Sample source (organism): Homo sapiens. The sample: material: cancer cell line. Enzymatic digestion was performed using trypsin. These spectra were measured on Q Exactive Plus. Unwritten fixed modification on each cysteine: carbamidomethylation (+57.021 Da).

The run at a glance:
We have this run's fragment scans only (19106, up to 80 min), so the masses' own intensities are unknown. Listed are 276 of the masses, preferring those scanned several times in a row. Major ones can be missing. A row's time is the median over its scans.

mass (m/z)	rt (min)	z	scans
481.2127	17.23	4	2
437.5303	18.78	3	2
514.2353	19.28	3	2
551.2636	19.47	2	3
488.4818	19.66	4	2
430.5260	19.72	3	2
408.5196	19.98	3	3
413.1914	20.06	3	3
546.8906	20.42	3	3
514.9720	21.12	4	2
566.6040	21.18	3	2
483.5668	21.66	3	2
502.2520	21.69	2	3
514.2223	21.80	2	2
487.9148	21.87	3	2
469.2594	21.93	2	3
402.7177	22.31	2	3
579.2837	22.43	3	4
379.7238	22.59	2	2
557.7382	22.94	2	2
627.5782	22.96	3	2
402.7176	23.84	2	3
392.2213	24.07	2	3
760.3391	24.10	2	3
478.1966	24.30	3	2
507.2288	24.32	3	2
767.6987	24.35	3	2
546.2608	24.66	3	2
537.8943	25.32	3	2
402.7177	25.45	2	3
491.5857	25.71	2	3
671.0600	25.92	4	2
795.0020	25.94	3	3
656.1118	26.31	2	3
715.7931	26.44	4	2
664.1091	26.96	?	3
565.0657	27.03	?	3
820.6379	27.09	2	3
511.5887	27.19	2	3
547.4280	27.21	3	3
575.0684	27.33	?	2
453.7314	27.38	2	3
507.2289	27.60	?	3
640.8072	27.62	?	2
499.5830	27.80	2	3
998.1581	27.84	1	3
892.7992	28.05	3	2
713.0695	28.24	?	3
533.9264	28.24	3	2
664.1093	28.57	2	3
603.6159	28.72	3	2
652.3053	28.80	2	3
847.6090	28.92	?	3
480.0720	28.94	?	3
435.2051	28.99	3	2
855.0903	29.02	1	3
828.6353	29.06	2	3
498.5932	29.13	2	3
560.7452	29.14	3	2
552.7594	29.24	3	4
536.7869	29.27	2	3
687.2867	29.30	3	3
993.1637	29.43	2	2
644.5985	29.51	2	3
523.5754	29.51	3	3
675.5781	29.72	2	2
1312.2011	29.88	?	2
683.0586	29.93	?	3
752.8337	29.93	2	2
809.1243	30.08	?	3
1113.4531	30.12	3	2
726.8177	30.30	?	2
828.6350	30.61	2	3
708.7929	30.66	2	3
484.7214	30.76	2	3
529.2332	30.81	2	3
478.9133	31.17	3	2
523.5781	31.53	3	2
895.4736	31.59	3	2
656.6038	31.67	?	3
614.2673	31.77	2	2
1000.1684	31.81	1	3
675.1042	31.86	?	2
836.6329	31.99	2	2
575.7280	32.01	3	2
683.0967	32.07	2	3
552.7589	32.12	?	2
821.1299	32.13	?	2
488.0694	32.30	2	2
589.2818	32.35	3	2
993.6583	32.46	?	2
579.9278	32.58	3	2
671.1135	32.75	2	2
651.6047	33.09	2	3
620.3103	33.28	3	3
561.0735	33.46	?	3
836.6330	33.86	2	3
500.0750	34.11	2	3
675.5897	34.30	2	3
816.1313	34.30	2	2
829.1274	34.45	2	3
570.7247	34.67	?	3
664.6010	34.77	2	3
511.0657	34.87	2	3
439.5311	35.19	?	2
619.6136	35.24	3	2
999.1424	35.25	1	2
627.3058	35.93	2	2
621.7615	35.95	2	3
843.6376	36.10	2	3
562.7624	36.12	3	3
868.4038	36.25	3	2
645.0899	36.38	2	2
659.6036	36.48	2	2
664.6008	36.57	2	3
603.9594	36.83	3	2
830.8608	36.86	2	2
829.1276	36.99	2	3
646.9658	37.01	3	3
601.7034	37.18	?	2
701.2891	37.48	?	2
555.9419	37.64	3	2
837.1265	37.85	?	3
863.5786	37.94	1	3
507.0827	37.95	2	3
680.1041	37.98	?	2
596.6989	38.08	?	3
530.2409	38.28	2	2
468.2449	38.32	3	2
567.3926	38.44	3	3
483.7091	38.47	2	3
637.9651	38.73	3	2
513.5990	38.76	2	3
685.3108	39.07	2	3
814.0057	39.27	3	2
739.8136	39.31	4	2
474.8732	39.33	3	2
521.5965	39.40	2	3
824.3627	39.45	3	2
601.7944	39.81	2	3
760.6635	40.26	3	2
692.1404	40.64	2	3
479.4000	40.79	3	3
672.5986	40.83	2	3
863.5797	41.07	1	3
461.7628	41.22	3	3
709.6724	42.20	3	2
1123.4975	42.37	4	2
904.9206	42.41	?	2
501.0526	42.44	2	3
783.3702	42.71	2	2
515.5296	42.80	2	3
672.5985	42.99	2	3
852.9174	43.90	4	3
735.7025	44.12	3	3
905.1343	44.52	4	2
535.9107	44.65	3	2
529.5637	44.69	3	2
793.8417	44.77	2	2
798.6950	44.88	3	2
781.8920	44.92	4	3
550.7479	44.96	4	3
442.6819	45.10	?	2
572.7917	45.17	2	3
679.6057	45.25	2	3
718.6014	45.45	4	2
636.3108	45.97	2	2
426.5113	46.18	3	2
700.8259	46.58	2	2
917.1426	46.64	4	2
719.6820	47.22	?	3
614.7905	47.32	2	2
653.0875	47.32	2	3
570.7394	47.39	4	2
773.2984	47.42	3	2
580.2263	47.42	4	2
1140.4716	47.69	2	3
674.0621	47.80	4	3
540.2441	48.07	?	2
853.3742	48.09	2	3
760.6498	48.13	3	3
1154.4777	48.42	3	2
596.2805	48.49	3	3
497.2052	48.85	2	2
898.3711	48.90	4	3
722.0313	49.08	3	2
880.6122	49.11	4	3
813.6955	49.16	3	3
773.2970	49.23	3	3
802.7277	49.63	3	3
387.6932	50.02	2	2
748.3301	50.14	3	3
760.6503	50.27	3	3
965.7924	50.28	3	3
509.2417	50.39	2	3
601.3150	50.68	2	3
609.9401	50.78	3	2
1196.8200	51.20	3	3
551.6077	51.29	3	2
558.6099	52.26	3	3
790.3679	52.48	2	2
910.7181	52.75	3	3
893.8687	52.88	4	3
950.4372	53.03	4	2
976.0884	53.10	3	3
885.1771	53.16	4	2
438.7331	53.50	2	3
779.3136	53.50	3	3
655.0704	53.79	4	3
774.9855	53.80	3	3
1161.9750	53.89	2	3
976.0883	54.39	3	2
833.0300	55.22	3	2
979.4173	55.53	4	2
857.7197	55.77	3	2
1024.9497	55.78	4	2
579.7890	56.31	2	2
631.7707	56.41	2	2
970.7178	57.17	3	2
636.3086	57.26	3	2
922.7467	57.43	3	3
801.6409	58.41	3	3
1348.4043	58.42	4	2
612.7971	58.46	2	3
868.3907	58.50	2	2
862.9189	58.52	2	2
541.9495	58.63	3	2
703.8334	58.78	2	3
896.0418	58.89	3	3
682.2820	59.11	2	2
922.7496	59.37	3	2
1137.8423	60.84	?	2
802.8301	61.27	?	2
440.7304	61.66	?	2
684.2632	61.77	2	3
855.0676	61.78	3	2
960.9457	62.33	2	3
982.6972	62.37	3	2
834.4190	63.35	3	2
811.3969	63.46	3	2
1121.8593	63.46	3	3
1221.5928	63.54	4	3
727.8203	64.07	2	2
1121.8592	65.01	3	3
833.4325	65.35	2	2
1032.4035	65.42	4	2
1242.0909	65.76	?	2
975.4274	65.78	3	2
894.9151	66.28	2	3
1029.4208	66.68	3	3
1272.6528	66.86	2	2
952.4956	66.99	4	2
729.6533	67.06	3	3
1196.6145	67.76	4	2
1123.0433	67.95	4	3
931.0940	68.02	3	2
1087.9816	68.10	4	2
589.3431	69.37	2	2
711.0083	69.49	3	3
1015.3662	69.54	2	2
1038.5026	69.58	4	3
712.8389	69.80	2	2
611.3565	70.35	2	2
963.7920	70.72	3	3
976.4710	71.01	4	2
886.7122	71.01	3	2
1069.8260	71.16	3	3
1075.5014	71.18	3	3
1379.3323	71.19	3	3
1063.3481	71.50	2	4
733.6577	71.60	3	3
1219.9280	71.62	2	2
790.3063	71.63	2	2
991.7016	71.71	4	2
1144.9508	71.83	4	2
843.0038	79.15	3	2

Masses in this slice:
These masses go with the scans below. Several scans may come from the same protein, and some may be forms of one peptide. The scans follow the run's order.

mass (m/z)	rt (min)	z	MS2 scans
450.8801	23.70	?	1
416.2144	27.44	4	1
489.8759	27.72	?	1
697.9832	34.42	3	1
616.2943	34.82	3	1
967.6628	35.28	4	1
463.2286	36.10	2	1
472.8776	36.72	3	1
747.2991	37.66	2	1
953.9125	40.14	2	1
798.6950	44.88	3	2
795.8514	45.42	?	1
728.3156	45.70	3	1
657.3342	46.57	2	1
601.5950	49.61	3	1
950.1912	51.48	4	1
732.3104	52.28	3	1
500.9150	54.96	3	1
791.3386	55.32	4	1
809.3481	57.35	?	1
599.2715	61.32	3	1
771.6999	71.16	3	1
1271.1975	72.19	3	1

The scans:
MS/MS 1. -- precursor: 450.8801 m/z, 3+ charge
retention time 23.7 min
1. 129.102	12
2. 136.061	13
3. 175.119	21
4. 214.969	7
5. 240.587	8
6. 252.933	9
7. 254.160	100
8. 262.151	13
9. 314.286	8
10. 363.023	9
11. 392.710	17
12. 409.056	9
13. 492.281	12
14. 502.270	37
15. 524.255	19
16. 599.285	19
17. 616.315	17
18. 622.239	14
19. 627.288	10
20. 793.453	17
Sequences that fit:
- RPS(+79.97)SNLNNNVR (0.65)
- RPSS(+79.97)NLNNNVR (0.35)
Interpreted peaks (first sequence): 175.12 (y1), 254.16 (b2), 502.27 (y4), 524.26 (b5-98), 599.29 (y5-17), 616.32 (y5), 622.24 (b5)

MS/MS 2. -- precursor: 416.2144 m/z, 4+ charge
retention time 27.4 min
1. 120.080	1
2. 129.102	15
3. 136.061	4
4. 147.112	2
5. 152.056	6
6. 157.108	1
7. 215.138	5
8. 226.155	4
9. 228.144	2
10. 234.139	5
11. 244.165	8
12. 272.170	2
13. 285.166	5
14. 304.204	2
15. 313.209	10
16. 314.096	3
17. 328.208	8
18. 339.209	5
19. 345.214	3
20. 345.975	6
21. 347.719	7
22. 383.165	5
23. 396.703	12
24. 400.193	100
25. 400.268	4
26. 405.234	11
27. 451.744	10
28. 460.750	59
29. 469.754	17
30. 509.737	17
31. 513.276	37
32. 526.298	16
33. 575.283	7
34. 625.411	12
Sequences that fit:
- RAGDLLEDS(+79.97)PKRPK (0.99)
Interpreted peaks: 129.10 (y1-18), 147.11 (y1), 226.16 (y2-18), 228.14 (b2), 244.17 (y2), 285.17 (b3), 313.21 (y5^2), 347.72 (y6-98^2), 383.17 (b4-17), 400.19 (b4), 400.27 (y3), 405.23 (y7-98^2), 469.75 (y8-98^2), 509.74 (y8-18^2), 513.28 (b5), 526.30 (y9-98^2), 575.28 (y9^2), 625.41 (y5)

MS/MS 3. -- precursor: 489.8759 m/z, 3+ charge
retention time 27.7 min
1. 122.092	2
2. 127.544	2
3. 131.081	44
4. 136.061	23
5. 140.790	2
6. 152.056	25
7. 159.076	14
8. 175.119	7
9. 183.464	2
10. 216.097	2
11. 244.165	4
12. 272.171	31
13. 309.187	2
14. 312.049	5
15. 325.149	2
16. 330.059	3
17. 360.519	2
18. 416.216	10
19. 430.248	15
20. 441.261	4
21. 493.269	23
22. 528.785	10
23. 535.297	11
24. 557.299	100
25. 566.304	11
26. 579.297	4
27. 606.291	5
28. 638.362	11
Sequences that fit:
- SAGAGS(+79.97)PARPPS(+79.97)PR (0.90)
Interpreted peaks: 131.08 (a2), 159.08 (b2), 175.12 (y1), 216.10 (b3), 272.17 (y2), 430.25 (y8-98^2), 535.30 (y5-98), 606.29 (y12-98^2)

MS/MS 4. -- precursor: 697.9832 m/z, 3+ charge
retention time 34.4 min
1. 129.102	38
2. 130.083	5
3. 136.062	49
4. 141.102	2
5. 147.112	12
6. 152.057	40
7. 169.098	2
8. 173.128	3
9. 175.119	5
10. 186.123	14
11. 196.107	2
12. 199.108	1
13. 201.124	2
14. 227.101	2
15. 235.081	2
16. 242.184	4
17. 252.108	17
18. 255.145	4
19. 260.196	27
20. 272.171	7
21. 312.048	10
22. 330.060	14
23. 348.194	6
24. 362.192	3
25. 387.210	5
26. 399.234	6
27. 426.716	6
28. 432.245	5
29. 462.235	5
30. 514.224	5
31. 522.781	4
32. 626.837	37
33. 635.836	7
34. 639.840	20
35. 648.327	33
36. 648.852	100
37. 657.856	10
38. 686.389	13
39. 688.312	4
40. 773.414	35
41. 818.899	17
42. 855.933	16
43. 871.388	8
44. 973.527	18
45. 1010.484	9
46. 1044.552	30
Sequences that fit:
- GKGGVTGS(+79.97)PEASISGS(+79.97)KGDLK (0.75)
- GKGGVT(+79.97)GSPEASISGS(+79.97)KGDLK (0.15)
- GKGGVTGS(+79.97)PEASIS(+79.97)GSKGDLK (0.10)
Interpreted peaks (first sequence): 129.10 (y1-18), 147.11 (y1), 169.10 (b2-17), 186.12 (b2), 242.18 (y2-18), 260.20 (y2), 362.19 (b9-98^2), 387.21 (y8-98^2), 399.23 (b5), 426.72 (b10-98^2), 432.25 (y4), 462.24 (b11-98^2), 522.78 (y11-98^2), 635.84 (y13-98^2), 773.41 (y8-98), 871.39 (y8), 973.53 (y10-98), 1010.48 (b12-98)

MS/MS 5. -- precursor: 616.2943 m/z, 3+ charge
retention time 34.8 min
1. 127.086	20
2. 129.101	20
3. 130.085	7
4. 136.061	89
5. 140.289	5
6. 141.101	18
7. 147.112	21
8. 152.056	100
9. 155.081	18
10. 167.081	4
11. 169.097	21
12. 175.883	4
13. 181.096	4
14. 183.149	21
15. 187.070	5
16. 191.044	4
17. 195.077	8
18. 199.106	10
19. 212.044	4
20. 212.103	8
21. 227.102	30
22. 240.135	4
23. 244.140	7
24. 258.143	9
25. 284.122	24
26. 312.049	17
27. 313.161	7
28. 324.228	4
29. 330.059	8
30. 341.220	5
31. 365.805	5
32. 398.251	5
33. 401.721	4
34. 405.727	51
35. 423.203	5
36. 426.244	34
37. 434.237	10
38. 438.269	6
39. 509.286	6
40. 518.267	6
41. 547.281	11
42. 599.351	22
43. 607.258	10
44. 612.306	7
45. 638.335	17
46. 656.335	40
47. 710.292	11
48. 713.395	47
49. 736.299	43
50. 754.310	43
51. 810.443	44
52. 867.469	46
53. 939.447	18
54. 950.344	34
Sequences that fit:
- RSS(+79.97)ITEPEGPGGPNIQK (0.80)
- RS(+79.97)SITEPEGPGGPNIQK (0.15)
Interpreted peaks (first sequence): 127.09 (internal-GP-28), 129.10 (y1-18), 130.09 (y1-17), 147.11 (y1), 155.08 (internal-GP), 187.07 (internal-EG), 199.11 (internal-EP-28), 212.10 (internal-PN), 227.10 (internal-EP), 244.14 (b2), 258.14 (y2-17), 284.12 (internal-PEG), 313.16 (b3-98), 405.73 (y8^2), 426.24 (b4-98), 434.24 (y9^2), 547.28 (y11^2), 599.35 (y5), 607.26 (b5-18), 656.34 (b6-98), 713.40 (y7), 736.30 (b6-18), 754.31 (b6), 810.44 (y8), 867.47 (y9), 939.45 (b9-98)

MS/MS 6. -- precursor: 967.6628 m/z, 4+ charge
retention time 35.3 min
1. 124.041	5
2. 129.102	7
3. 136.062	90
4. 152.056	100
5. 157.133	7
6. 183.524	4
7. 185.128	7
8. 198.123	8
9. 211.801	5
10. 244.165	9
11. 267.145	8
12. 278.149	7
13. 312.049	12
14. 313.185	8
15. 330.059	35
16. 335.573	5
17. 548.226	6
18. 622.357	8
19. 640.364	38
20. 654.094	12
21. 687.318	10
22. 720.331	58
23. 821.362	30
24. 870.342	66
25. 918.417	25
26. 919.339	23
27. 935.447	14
Sequences that fit:
- ALQADS(+79.97)PHSSSGMSEVHSPGEHSGQSQGPPTPPTT(+79.97)PK (0.10)
- ALQADSPHSSSGMSEVHS(+79.97)PGEHSGQSQGPPTPPTT(+79.97)PK (0.10)
- ALQADS(+79.97)PHSSSGMSEVHSPGEHSGQSQGPPT(+79.97)PPTTPK (0.05)
- ALQADSPHSSSGMSEVHS(+79.97)PGEHSGQSQGPPT(+79.97)PPTTPK (0.05)
Interpreted peaks (first sequence): 129.10 (y1-18), 157.13 (a2), 185.13 (b2), 244.17 (y2), 313.19 (b3), 622.36 (y6-98), 720.33 (y6)

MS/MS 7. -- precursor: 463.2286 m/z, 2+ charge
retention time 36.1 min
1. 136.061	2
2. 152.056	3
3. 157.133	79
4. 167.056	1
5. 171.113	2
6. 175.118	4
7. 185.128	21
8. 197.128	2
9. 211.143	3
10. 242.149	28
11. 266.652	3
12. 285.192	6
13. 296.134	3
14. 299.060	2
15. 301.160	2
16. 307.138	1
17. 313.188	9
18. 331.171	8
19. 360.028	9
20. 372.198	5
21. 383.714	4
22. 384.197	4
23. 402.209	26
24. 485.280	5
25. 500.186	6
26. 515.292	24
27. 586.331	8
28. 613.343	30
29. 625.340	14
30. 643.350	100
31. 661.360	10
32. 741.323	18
Sequences that fit:
- AIGALAS(+79.97)SR (0.50)
- AIGALASS(+79.97)R (0.50)
Interpreted peaks (first sequence): 157.13 (a2), 171.11 (internal-IG), 175.12 (y1), 185.13 (b2), 242.15 (b3), 285.19 (a4), 307.14 (y5^2), 313.19 (b4), 331.17 (y3-98), 402.21 (y4-98), 500.19 (y4), 515.29 (y5-98), 586.33 (y6-98), 643.35 (y7-98), 741.32 (y7)

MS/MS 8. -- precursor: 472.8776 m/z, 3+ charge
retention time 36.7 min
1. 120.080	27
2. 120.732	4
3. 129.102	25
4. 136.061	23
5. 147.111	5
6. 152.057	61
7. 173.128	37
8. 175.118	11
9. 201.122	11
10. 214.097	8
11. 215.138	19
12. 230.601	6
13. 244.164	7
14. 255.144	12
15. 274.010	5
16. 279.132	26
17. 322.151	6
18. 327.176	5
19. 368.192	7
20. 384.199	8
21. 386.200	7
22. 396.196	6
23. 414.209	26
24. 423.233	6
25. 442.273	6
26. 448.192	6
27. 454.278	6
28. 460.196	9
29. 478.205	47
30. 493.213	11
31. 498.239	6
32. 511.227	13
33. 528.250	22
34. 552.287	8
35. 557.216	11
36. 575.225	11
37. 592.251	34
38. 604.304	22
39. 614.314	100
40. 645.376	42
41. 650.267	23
Sequences that fit:
- KQELDLNSS(+79.97)M(+15.99)R (0.60)
- KQELDLNS(+79.97)SM(+15.99)R (0.35)
Interpreted peaks (first sequence): 120.08 (b2-18^2), 175.12 (y1), 322.15 (y2), 368.19 (b3-18), 386.20 (b3), 478.21 (y4-98), 592.25 (y5-98), 614.31 (b5)

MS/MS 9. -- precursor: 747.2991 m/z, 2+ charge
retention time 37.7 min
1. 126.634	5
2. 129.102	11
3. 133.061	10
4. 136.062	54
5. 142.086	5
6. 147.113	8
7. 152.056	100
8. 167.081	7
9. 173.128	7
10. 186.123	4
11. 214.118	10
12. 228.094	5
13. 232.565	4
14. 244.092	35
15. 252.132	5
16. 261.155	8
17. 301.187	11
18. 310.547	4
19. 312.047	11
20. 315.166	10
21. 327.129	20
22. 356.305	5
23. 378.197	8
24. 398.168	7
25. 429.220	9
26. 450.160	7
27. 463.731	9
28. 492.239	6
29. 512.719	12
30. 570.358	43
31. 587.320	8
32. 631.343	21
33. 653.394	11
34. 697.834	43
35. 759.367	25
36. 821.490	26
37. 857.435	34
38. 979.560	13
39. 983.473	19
Sequences that fit:
- GGVTGS(+79.97)PEAS(+79.97)ISGSK (0.75)
- GGVTGS(+79.97)PEASISGS(+79.97)K (0.10)
- GGVTGS(+79.97)PEASIS(+79.97)GSK (0.10)
Interpreted peaks (first sequence): 129.10 (y1-18), 147.11 (y1), 186.12 (a3), 214.12 (b3), 315.17 (b4), 378.20 (y4), 429.22 (y9-98^2), 512.72 (y10-98^2), 631.34 (y7-98), 857.44 (y9-98)

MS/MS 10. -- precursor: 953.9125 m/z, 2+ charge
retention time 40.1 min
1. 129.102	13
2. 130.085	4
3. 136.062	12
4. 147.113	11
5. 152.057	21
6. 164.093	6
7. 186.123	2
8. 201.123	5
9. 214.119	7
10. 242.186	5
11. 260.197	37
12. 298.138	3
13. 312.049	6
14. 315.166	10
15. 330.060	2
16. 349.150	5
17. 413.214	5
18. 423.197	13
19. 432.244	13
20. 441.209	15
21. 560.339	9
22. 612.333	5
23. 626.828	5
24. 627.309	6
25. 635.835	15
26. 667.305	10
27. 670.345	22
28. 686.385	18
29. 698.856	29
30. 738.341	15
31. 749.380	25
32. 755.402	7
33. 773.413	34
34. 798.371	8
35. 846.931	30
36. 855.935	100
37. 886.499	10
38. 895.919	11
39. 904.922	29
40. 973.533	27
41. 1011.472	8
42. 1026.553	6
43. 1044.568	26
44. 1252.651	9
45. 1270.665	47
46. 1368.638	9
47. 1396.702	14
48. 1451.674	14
Sequences that fit:
- GGVTGS(+79.97)PEASISGS(+79.97)KGDLK (0.80)
- GGVTGS(+79.97)PEASIS(+79.97)GSKGDLK (0.20)
Interpreted peaks (first sequence): 129.10 (y1-18), 130.09 (y1-17), 147.11 (y1), 186.12 (a3), 201.12 (internal-VT), 214.12 (b3), 242.19 (y2-18), 260.20 (y2), 298.14 (internal-PEA), 315.17 (b4), 432.24 (y4), 441.21 (b6-98), 560.34 (y5), 635.84 (y13-98^2), 667.31 (b8-98), 686.39 (y7-98), 738.34 (b9-98), 773.41 (y8-98), 798.37 (y16-98^2), 886.50 (y9-98), 904.92 (prec-98^2), 973.53 (y10-98), 1044.57 (y11-98), 1270.67 (y13-98), 1368.64 (y13)

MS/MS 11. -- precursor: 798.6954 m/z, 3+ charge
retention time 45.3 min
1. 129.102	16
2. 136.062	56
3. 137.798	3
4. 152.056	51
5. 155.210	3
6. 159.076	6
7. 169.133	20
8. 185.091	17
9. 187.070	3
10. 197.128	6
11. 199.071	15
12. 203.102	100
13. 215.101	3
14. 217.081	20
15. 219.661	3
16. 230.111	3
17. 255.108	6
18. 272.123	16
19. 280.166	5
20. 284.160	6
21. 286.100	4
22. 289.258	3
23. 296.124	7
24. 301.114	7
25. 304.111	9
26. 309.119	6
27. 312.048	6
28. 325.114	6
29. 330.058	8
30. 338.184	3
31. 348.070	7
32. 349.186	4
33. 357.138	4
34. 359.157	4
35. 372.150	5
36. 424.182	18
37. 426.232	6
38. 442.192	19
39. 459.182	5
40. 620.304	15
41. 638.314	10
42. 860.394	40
Sequences that fit:
- VGDST(+79.97)PVSEKPVSAAVDANASESP (0.65)
- VGDSTPVSEKPVS(+79.97)AAVDANASESP (0.10)
- VGDSTPVS(+79.97)EKPVSAAVDANASESP (0.05)
Interpreted peaks (first sequence): 129.10 (a2), 159.08 (internal-SA), 169.13 (internal-PV-28), 185.09 (y2-18), 187.07 (internal-DA), 197.13 (internal-PV), 199.07 (internal-SE-18), 203.10 (y2), 215.10 (internal-VD), 217.08 (internal-SE), 230.11 (internal-SAA), 272.12 (b3), 284.16 (internal-PVS), 301.11 (internal-DAN), 304.11 (internal-SES), 359.16 (b4), 372.15 (internal-DANA), 426.23 (internal-PVSAA), 442.19 (b5-98), 638.31 (b7-98), 860.39 (b17^2)

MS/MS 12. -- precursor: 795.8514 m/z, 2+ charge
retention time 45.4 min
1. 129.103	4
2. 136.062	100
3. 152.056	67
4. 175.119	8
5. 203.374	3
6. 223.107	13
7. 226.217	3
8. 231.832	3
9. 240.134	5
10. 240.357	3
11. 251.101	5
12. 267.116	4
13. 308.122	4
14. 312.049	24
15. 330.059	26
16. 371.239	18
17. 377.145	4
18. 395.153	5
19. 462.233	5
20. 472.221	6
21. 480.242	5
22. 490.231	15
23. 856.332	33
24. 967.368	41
Sequences that fit:
- SYGSLVQSACS(+79.97)PVR (0.80)
- SYGSLVQS(+79.97)ACSPVR (0.05)
Interpreted peaks (first sequence): 175.12 (y1), 223.11 (a2), 251.10 (b2), 308.12 (b3), 371.24 (y3), 377.15 (b4-18), 395.15 (b4), 490.23 (b5-18), 856.33 (y7), 967.37 (y8-17)

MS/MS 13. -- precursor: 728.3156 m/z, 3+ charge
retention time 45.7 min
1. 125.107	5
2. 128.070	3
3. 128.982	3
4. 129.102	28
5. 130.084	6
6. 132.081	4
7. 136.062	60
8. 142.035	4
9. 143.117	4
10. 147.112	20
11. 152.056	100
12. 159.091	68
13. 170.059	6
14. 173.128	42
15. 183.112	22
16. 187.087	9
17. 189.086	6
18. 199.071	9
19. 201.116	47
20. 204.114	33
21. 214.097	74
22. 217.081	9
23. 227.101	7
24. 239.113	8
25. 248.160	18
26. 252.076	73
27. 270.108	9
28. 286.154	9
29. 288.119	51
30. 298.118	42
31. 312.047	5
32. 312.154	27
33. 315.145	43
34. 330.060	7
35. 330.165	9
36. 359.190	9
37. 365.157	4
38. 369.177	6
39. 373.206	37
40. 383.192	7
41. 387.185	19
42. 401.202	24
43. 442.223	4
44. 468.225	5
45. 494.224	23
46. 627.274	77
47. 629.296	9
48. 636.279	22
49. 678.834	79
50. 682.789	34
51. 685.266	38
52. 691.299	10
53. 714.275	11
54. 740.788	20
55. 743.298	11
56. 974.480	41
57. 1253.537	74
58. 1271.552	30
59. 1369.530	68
Sequences that fit:
- LSEAVWQPEEHYSSS(+79.97)PEK (0.60)
- LSEAVWQPEEHYS(+79.97)SSPEK (0.20)
- LSEAVWQPEEHYSS(+79.97)SPEK (0.10)
Interpreted peaks (first sequence): 129.10 (y1-18), 130.08 (y1-17), 147.11 (y1), 159.09 (Imm-W), 173.13 (a2), 183.11 (b2-18), 270.11 (internal-SEA-18), 288.12 (internal-SEA), 312.15 (b3-18), 330.17 (b3), 373.21 (y3), 383.19 (b4-18), 387.19 (internal-SEAV), 401.20 (b4), 442.22 (y4-98), 636.28 (y11-98^2), 685.27 (y11^2), 714.28 (y6), 740.79 (y12-17^2), 743.30 (internal-PEEHYS), 1271.55 (y11-98), 1369.53 (y11)

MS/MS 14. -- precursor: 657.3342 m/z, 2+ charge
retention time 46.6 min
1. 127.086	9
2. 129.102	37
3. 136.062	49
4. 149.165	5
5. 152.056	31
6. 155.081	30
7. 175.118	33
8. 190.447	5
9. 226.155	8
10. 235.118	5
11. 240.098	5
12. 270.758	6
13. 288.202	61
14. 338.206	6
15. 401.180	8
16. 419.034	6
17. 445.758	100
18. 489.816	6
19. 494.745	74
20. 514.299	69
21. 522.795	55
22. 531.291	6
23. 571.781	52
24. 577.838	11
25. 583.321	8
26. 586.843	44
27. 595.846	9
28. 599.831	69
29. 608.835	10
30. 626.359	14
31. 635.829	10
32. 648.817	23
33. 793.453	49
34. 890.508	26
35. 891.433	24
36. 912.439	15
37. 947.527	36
Sequences that fit: unassigned

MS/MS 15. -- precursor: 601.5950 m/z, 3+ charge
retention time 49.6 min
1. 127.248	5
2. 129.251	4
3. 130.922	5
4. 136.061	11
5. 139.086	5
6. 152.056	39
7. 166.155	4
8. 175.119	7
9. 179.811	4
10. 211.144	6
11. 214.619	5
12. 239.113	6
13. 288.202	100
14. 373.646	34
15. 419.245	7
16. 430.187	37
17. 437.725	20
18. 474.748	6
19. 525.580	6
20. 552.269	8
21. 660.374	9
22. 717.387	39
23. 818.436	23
Sequences that fit:
- LPS(+79.97)GSGAAS(+79.97)PTGSAVDIR (0.45)
- LPSGS(+79.97)GAAS(+79.97)PTGSAVDIR (0.35)
- LPS(+79.97)GS(+79.97)GAASPTGSAVDIR (0.05)
Interpreted peaks (first sequence): 175.12 (y1), 211.14 (b2), 288.20 (y2), 717.39 (y7), 818.44 (y8)

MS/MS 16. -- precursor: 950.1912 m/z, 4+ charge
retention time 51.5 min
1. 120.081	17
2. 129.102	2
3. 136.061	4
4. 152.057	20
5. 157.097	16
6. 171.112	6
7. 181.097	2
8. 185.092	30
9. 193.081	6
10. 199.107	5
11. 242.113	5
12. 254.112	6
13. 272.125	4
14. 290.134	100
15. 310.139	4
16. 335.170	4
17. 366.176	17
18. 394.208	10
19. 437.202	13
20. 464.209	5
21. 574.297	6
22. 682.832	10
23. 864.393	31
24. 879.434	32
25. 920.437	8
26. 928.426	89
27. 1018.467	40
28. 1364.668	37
Sequences that fit:
- VEHPNGTGVLGPHS(+79.97)PPAQPTPGPPDNTLQETGTFPSS (0.45)
- VEHPNGT(+79.97)GVLGPHSPPAQPTPGPPDNTLQETGTFPSS (0.15)
Interpreted peaks (first sequence): 120.08 (Imm-F), 129.10 (internal-GV-28), 157.10 (internal-GV), 171.11 (internal-LG), 181.10 (internal-PT-18), 185.09 (internal-PS), 193.08 (y2), 199.11 (internal-PT), 272.13 (y3-18), 290.13 (y3), 310.14 (internal-PPD), 366.18 (b3), 394.21 (internal-PPAQ), 437.20 (y4), 464.21 (internal-PGPPD), 682.83 (b14-98^2), 864.39 (b17^2), 879.43 (b18-98^2), 928.43 (b18^2), 1018.47 (b20-18^2), 1364.67 (b14-98)

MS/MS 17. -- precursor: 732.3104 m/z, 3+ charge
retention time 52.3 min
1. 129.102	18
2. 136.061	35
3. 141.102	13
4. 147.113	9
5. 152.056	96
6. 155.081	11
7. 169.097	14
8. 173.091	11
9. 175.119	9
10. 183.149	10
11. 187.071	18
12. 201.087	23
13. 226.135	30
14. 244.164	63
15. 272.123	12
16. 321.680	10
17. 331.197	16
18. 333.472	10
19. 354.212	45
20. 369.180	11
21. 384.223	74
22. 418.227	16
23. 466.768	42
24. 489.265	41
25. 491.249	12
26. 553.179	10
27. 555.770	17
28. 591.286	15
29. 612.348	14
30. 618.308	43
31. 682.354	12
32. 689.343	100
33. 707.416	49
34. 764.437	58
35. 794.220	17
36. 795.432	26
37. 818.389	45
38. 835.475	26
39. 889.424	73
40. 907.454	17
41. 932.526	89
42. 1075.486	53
Sequences that fit:
- SSKAS(+79.97)LGS(+79.97)LEGEAEAEASSPK (0.25)
- S(+79.97)SKAS(+79.97)LGSLEGEAEAEASSPK (0.15)
- S(+79.97)S(+79.97)KASLGSLEGEAEAEASSPK (0.15)
- S(+79.97)SKASLGS(+79.97)LEGEAEAEASSPK (0.15)
Interpreted peaks (first sequence): 129.10 (y1-18), 147.11 (y1), 244.16 (y2), 272.12 (internal-AEA), 331.20 (y3), 418.23 (y4), 489.27 (y5), 618.31 (y6), 689.34 (y7), 818.39 (y8), 889.42 (y9), 1075.49 (y11)

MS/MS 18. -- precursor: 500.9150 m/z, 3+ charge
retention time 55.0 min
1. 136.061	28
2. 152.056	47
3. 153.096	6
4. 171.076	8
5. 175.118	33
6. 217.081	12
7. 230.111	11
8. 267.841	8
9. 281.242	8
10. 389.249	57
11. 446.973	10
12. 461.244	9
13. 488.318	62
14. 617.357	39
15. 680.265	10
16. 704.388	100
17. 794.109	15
Sequences that fit:
- TQS(+79.97)SLTVSEVLTR (0.45)
- TQSS(+79.97)LTVSEVLTR (0.35)
- TQSSLT(+79.97)VSEVLTR (0.10)
- T(+79.97)QSSLTVSEVLTR (0.05)
Interpreted peaks (first sequence): 175.12 (y1), 217.08 (internal-SE), 230.11 (b2), 389.25 (y3), 488.32 (y4), 617.36 (y5), 680.27 (b6-18), 704.39 (y6)

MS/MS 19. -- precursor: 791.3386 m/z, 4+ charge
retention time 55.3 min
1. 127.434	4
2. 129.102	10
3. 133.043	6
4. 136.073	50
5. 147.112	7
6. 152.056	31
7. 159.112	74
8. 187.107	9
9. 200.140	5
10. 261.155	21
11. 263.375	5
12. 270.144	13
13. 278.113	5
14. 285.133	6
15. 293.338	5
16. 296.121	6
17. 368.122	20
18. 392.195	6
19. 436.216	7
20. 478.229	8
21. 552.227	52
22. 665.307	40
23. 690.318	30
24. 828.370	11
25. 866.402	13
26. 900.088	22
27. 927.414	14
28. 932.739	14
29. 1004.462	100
Sequences that fit:
- SVT(+79.97)PDSLGHT(+79.97)PPARGEEELSNYICMGGK (0.40)
- SVT(+79.97)PDS(+79.97)LGHTPPARGEEELSNYICMGGK (0.30)
- S(+79.97)VTPDSLGHT(+79.97)PPARGEEELSNYICMGGK (0.05)
Interpreted peaks (first sequence): 129.10 (y1-18), 133.04 (Imm-C(cam)), 136.07 (Imm-Y), 147.11 (y1), 159.11 (a2), 187.11 (b2), 261.16 (y3), 270.14 (b3-98), 278.11 (internal-NY), 368.12 (b3), 392.20 (y4), 478.23 (internal-LSNY), 552.23 (y5), 665.31 (y6), 828.37 (y7), 1004.46 (y18^2)

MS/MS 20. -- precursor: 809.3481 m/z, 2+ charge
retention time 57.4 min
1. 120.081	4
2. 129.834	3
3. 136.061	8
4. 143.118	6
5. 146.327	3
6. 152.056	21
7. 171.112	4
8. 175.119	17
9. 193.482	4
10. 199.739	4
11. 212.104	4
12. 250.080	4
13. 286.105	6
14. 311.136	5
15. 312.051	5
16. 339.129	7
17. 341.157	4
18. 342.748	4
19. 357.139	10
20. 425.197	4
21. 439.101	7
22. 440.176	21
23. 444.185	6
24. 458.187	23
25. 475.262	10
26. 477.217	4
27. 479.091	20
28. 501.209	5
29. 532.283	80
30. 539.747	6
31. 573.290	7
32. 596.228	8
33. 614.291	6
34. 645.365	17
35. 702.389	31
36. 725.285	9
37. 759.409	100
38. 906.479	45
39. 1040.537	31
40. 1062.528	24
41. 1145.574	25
Sequences that fit:
- (-17.03)-QSSATSS(+79.97)FGGLGGGSVR (0.55)
- (-17.03)-QSSATS(+79.97)SFGGLGGGSVR (0.40)
Interpreted peaks (first sequence): 120.08 (Imm-F), 143.12 (internal-GL-28), 171.11 (internal-GL), 175.12 (y1), 286.11 (b3), 339.13 (b4-18), 357.14 (b4), 440.18 (b5-18), 458.19 (b5), 475.26 (y5), 532.28 (y6), 645.37 (y7), 702.39 (y8), 759.41 (y9), 906.48 (y10), 1062.53 (y12-98)

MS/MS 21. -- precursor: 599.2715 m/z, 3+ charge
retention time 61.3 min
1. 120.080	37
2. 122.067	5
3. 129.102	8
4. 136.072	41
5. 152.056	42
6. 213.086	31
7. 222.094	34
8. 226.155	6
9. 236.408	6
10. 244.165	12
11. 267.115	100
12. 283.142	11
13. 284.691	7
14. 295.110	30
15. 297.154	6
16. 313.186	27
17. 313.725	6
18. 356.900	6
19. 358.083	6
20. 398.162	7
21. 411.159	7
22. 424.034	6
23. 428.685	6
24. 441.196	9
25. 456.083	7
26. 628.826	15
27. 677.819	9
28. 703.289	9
Sequences that fit:
- MYFPDVEFDIKS(+79.97)PK (0.90)
Interpreted peaks: 120.08 (Imm-F), 129.10 (y1-18), 213.09 (internal-PD), 226.16 (y2-18), 244.17 (y2), 267.12 (a2), 295.11 (b2), 313.19 (y3-98), 411.16 (y3), 441.20 (internal-PDVE), 628.83 (y11-98^2), 677.82 (y11^2), 703.29 (internal-PDVEFD)

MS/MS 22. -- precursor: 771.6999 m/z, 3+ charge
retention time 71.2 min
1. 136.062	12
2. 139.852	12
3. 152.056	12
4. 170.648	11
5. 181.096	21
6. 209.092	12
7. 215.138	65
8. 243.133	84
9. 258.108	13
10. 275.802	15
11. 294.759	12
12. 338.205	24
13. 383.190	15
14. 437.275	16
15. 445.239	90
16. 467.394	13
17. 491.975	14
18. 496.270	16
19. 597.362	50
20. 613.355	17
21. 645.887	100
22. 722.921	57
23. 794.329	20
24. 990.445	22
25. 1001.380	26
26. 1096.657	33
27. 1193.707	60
Sequences that fit:
- ELLVSALQELESSTSNS(+79.97)PSNK (0.60)
- ELLVSALQELESSTS(+79.97)NSPSNK (0.15)
- ELLVSALQELESST(+79.97)SNSPSNK (0.05)
Interpreted peaks (first sequence): 215.14 (a2), 243.13 (b2), 258.11 (internal-QE), 338.21 (b3-18), 437.28 (b4-18), 445.24 (y4), 613.36 (b6), 794.33 (y14^2), 990.45 (y10-98)

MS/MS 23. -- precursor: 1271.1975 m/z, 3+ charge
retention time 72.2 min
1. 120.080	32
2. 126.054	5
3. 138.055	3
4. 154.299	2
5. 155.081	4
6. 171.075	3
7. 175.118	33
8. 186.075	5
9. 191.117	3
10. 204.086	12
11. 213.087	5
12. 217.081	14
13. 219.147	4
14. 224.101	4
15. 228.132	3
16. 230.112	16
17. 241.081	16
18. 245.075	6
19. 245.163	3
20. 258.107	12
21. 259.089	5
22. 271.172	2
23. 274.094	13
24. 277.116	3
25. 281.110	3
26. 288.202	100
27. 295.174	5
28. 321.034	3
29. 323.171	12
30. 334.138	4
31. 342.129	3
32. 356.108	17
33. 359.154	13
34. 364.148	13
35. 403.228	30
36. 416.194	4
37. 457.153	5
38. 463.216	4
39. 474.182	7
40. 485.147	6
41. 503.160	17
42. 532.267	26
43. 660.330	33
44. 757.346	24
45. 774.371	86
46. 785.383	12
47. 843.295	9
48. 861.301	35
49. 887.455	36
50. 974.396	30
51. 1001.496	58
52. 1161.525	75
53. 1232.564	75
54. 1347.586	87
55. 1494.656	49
Sequences that fit:
- TQEDEEEISTSPGVSEFVS(+79.97)DAFDACNLNQEDLR (0.40)
- TQEDEEEISTS(+79.97)PGVSEFVSDAFDACNLNQEDLR (0.35)
- TQEDEEEIST(+79.97)SPGVSEFVSDAFDACNLNQEDLR (0.05)
- TQEDEEEISTSPGVS(+79.97)EFVSDAFDACNLNQEDLR (0.05)
Interpreted peaks (first sequence): 120.08 (Imm-F), 155.08 (internal-PG), 175.12 (y1), 213.09 (b2-17), 217.08 (internal-SE), 228.13 (internal-NL), 230.11 (b2), 245.08 (internal-ED), 258.11 (internal-QE), 271.17 (y2-17), 277.12 (internal-EF), 288.20 (y2), 334.14 (internal-DAF), 342.13 (b3-17), 359.15 (b3), 364.15 (internal-SEF), 403.23 (y3), 457.15 (b4-17), 463.22 (internal-VSEF), 474.18 (b4), 503.16 (internal-EDEE), 532.27 (y4), 660.33 (y5), 757.35 (y6-17), 774.37 (y6), 843.30 (b7-18), 861.30 (b7), 887.46 (y7), 974.40 (b8), 1001.50 (y8), 1161.53 (y9), 1232.56 (y10), 1347.59 (y11), 1494.66 (y12)

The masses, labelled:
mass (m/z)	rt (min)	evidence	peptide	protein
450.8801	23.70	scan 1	RPS(+79.97)SNLNNNVR (site uncertain)	GPATCH2
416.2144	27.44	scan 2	RAGDLLEDS(+79.97)PKRPK	HDGF
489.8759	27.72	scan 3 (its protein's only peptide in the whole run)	SAGAGS(+79.97)PARPPS(+79.97)PR	LSM11 (rests on one peptide)
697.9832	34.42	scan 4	GKGGVTGS(+79.97)PEASISGS(+79.97)KGDLK (site uncertain)	AHNAK
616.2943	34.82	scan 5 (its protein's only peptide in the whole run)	RSS(+79.97)ITEPEGPGGPNIQK (site uncertain)	PPP1R13B (rests on one peptide)
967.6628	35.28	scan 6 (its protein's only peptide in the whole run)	ALQADS(+79.97)PHSSSGMSEVHSPGEHSGQSQGPPTPPTT(+79.97)PK (only a guess)	SOX9, if the peptide is right (rests on one peptide)
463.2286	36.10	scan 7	AIGALAS(+79.97)SR (site uncertain)	LUZP1
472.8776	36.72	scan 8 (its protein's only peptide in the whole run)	KQELDLNSS(+79.97)M(+15.99)R (site uncertain)	PALS1 (rests on one peptide)
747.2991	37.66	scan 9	GGVTGS(+79.97)PEAS(+79.97)ISGSK (site uncertain)	AHNAK
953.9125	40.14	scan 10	GGVTGS(+79.97)PEASISGS(+79.97)KGDLK (site uncertain)	AHNAK
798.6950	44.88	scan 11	VGDST(+79.97)PVSEKPVSAAVDANASESP (uncertain)	GORASP2, if the peptide is right
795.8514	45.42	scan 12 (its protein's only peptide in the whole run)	SYGSLVQSACS(+79.97)PVR (site uncertain)	LYSMD1 (rests on one peptide)
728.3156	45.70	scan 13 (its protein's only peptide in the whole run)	LSEAVWQPEEHYSSS(+79.97)PEK (site uncertain)	DMXL1 (rests on one peptide)
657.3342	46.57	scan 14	unknown	-
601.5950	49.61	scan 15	LPS(+79.97)GSGAAS(+79.97)PTGSAVDIR (site uncertain)	AHNAK
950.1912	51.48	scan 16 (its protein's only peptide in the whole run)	VEHPNGTGVLGPHS(+79.97)PPAQPTPGPPDNTLQETGTFPSS (only a guess)	TRMT2A, if the peptide is right (rests on one peptide)
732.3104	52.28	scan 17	SSKAS(+79.97)LGS(+79.97)LEGEAEAEASSPK (only a guess)	AHNAK, if the peptide is right
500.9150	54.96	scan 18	TQS(+79.97)SLTVSEVLTR (site uncertain)	LUZP1
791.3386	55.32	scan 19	SVT(+79.97)PDSLGHT(+79.97)PPARGEEELSNYICMGGK (only a guess)	IRS1, if the peptide is right
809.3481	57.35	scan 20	(-17.03)-QSSATSS(+79.97)FGGLGGGSVR (site uncertain)	KRT19 (or a close relative)
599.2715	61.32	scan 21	MYFPDVEFDIKS(+79.97)PK	AHNAK
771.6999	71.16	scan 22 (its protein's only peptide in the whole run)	ELLVSALQELESSTSNS(+79.97)PSNK (site uncertain)	COG1 (rests on one peptide)
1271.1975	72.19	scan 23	TQEDEEEISTSPGVSEFVS(+79.97)DAFDACNLNQEDLR (site uncertain)	SYAP1

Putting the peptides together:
- Scans 4, 9, 10, 15 and 21: 5 peptides of Neuroblast differentiation-associated protein AHNAK (AHNAK, Q09666). These scans cover residues 208-225, 5088-5101 and 5724-5744 of its 5890 residues. Scan 17 may belong here too.
- Scans 7 and 18: 2 peptides of Leucine zipper protein 1 (LUZP1, Q86V48). These scans cover residues 563-571 and 993-1005 of its 1076 residues.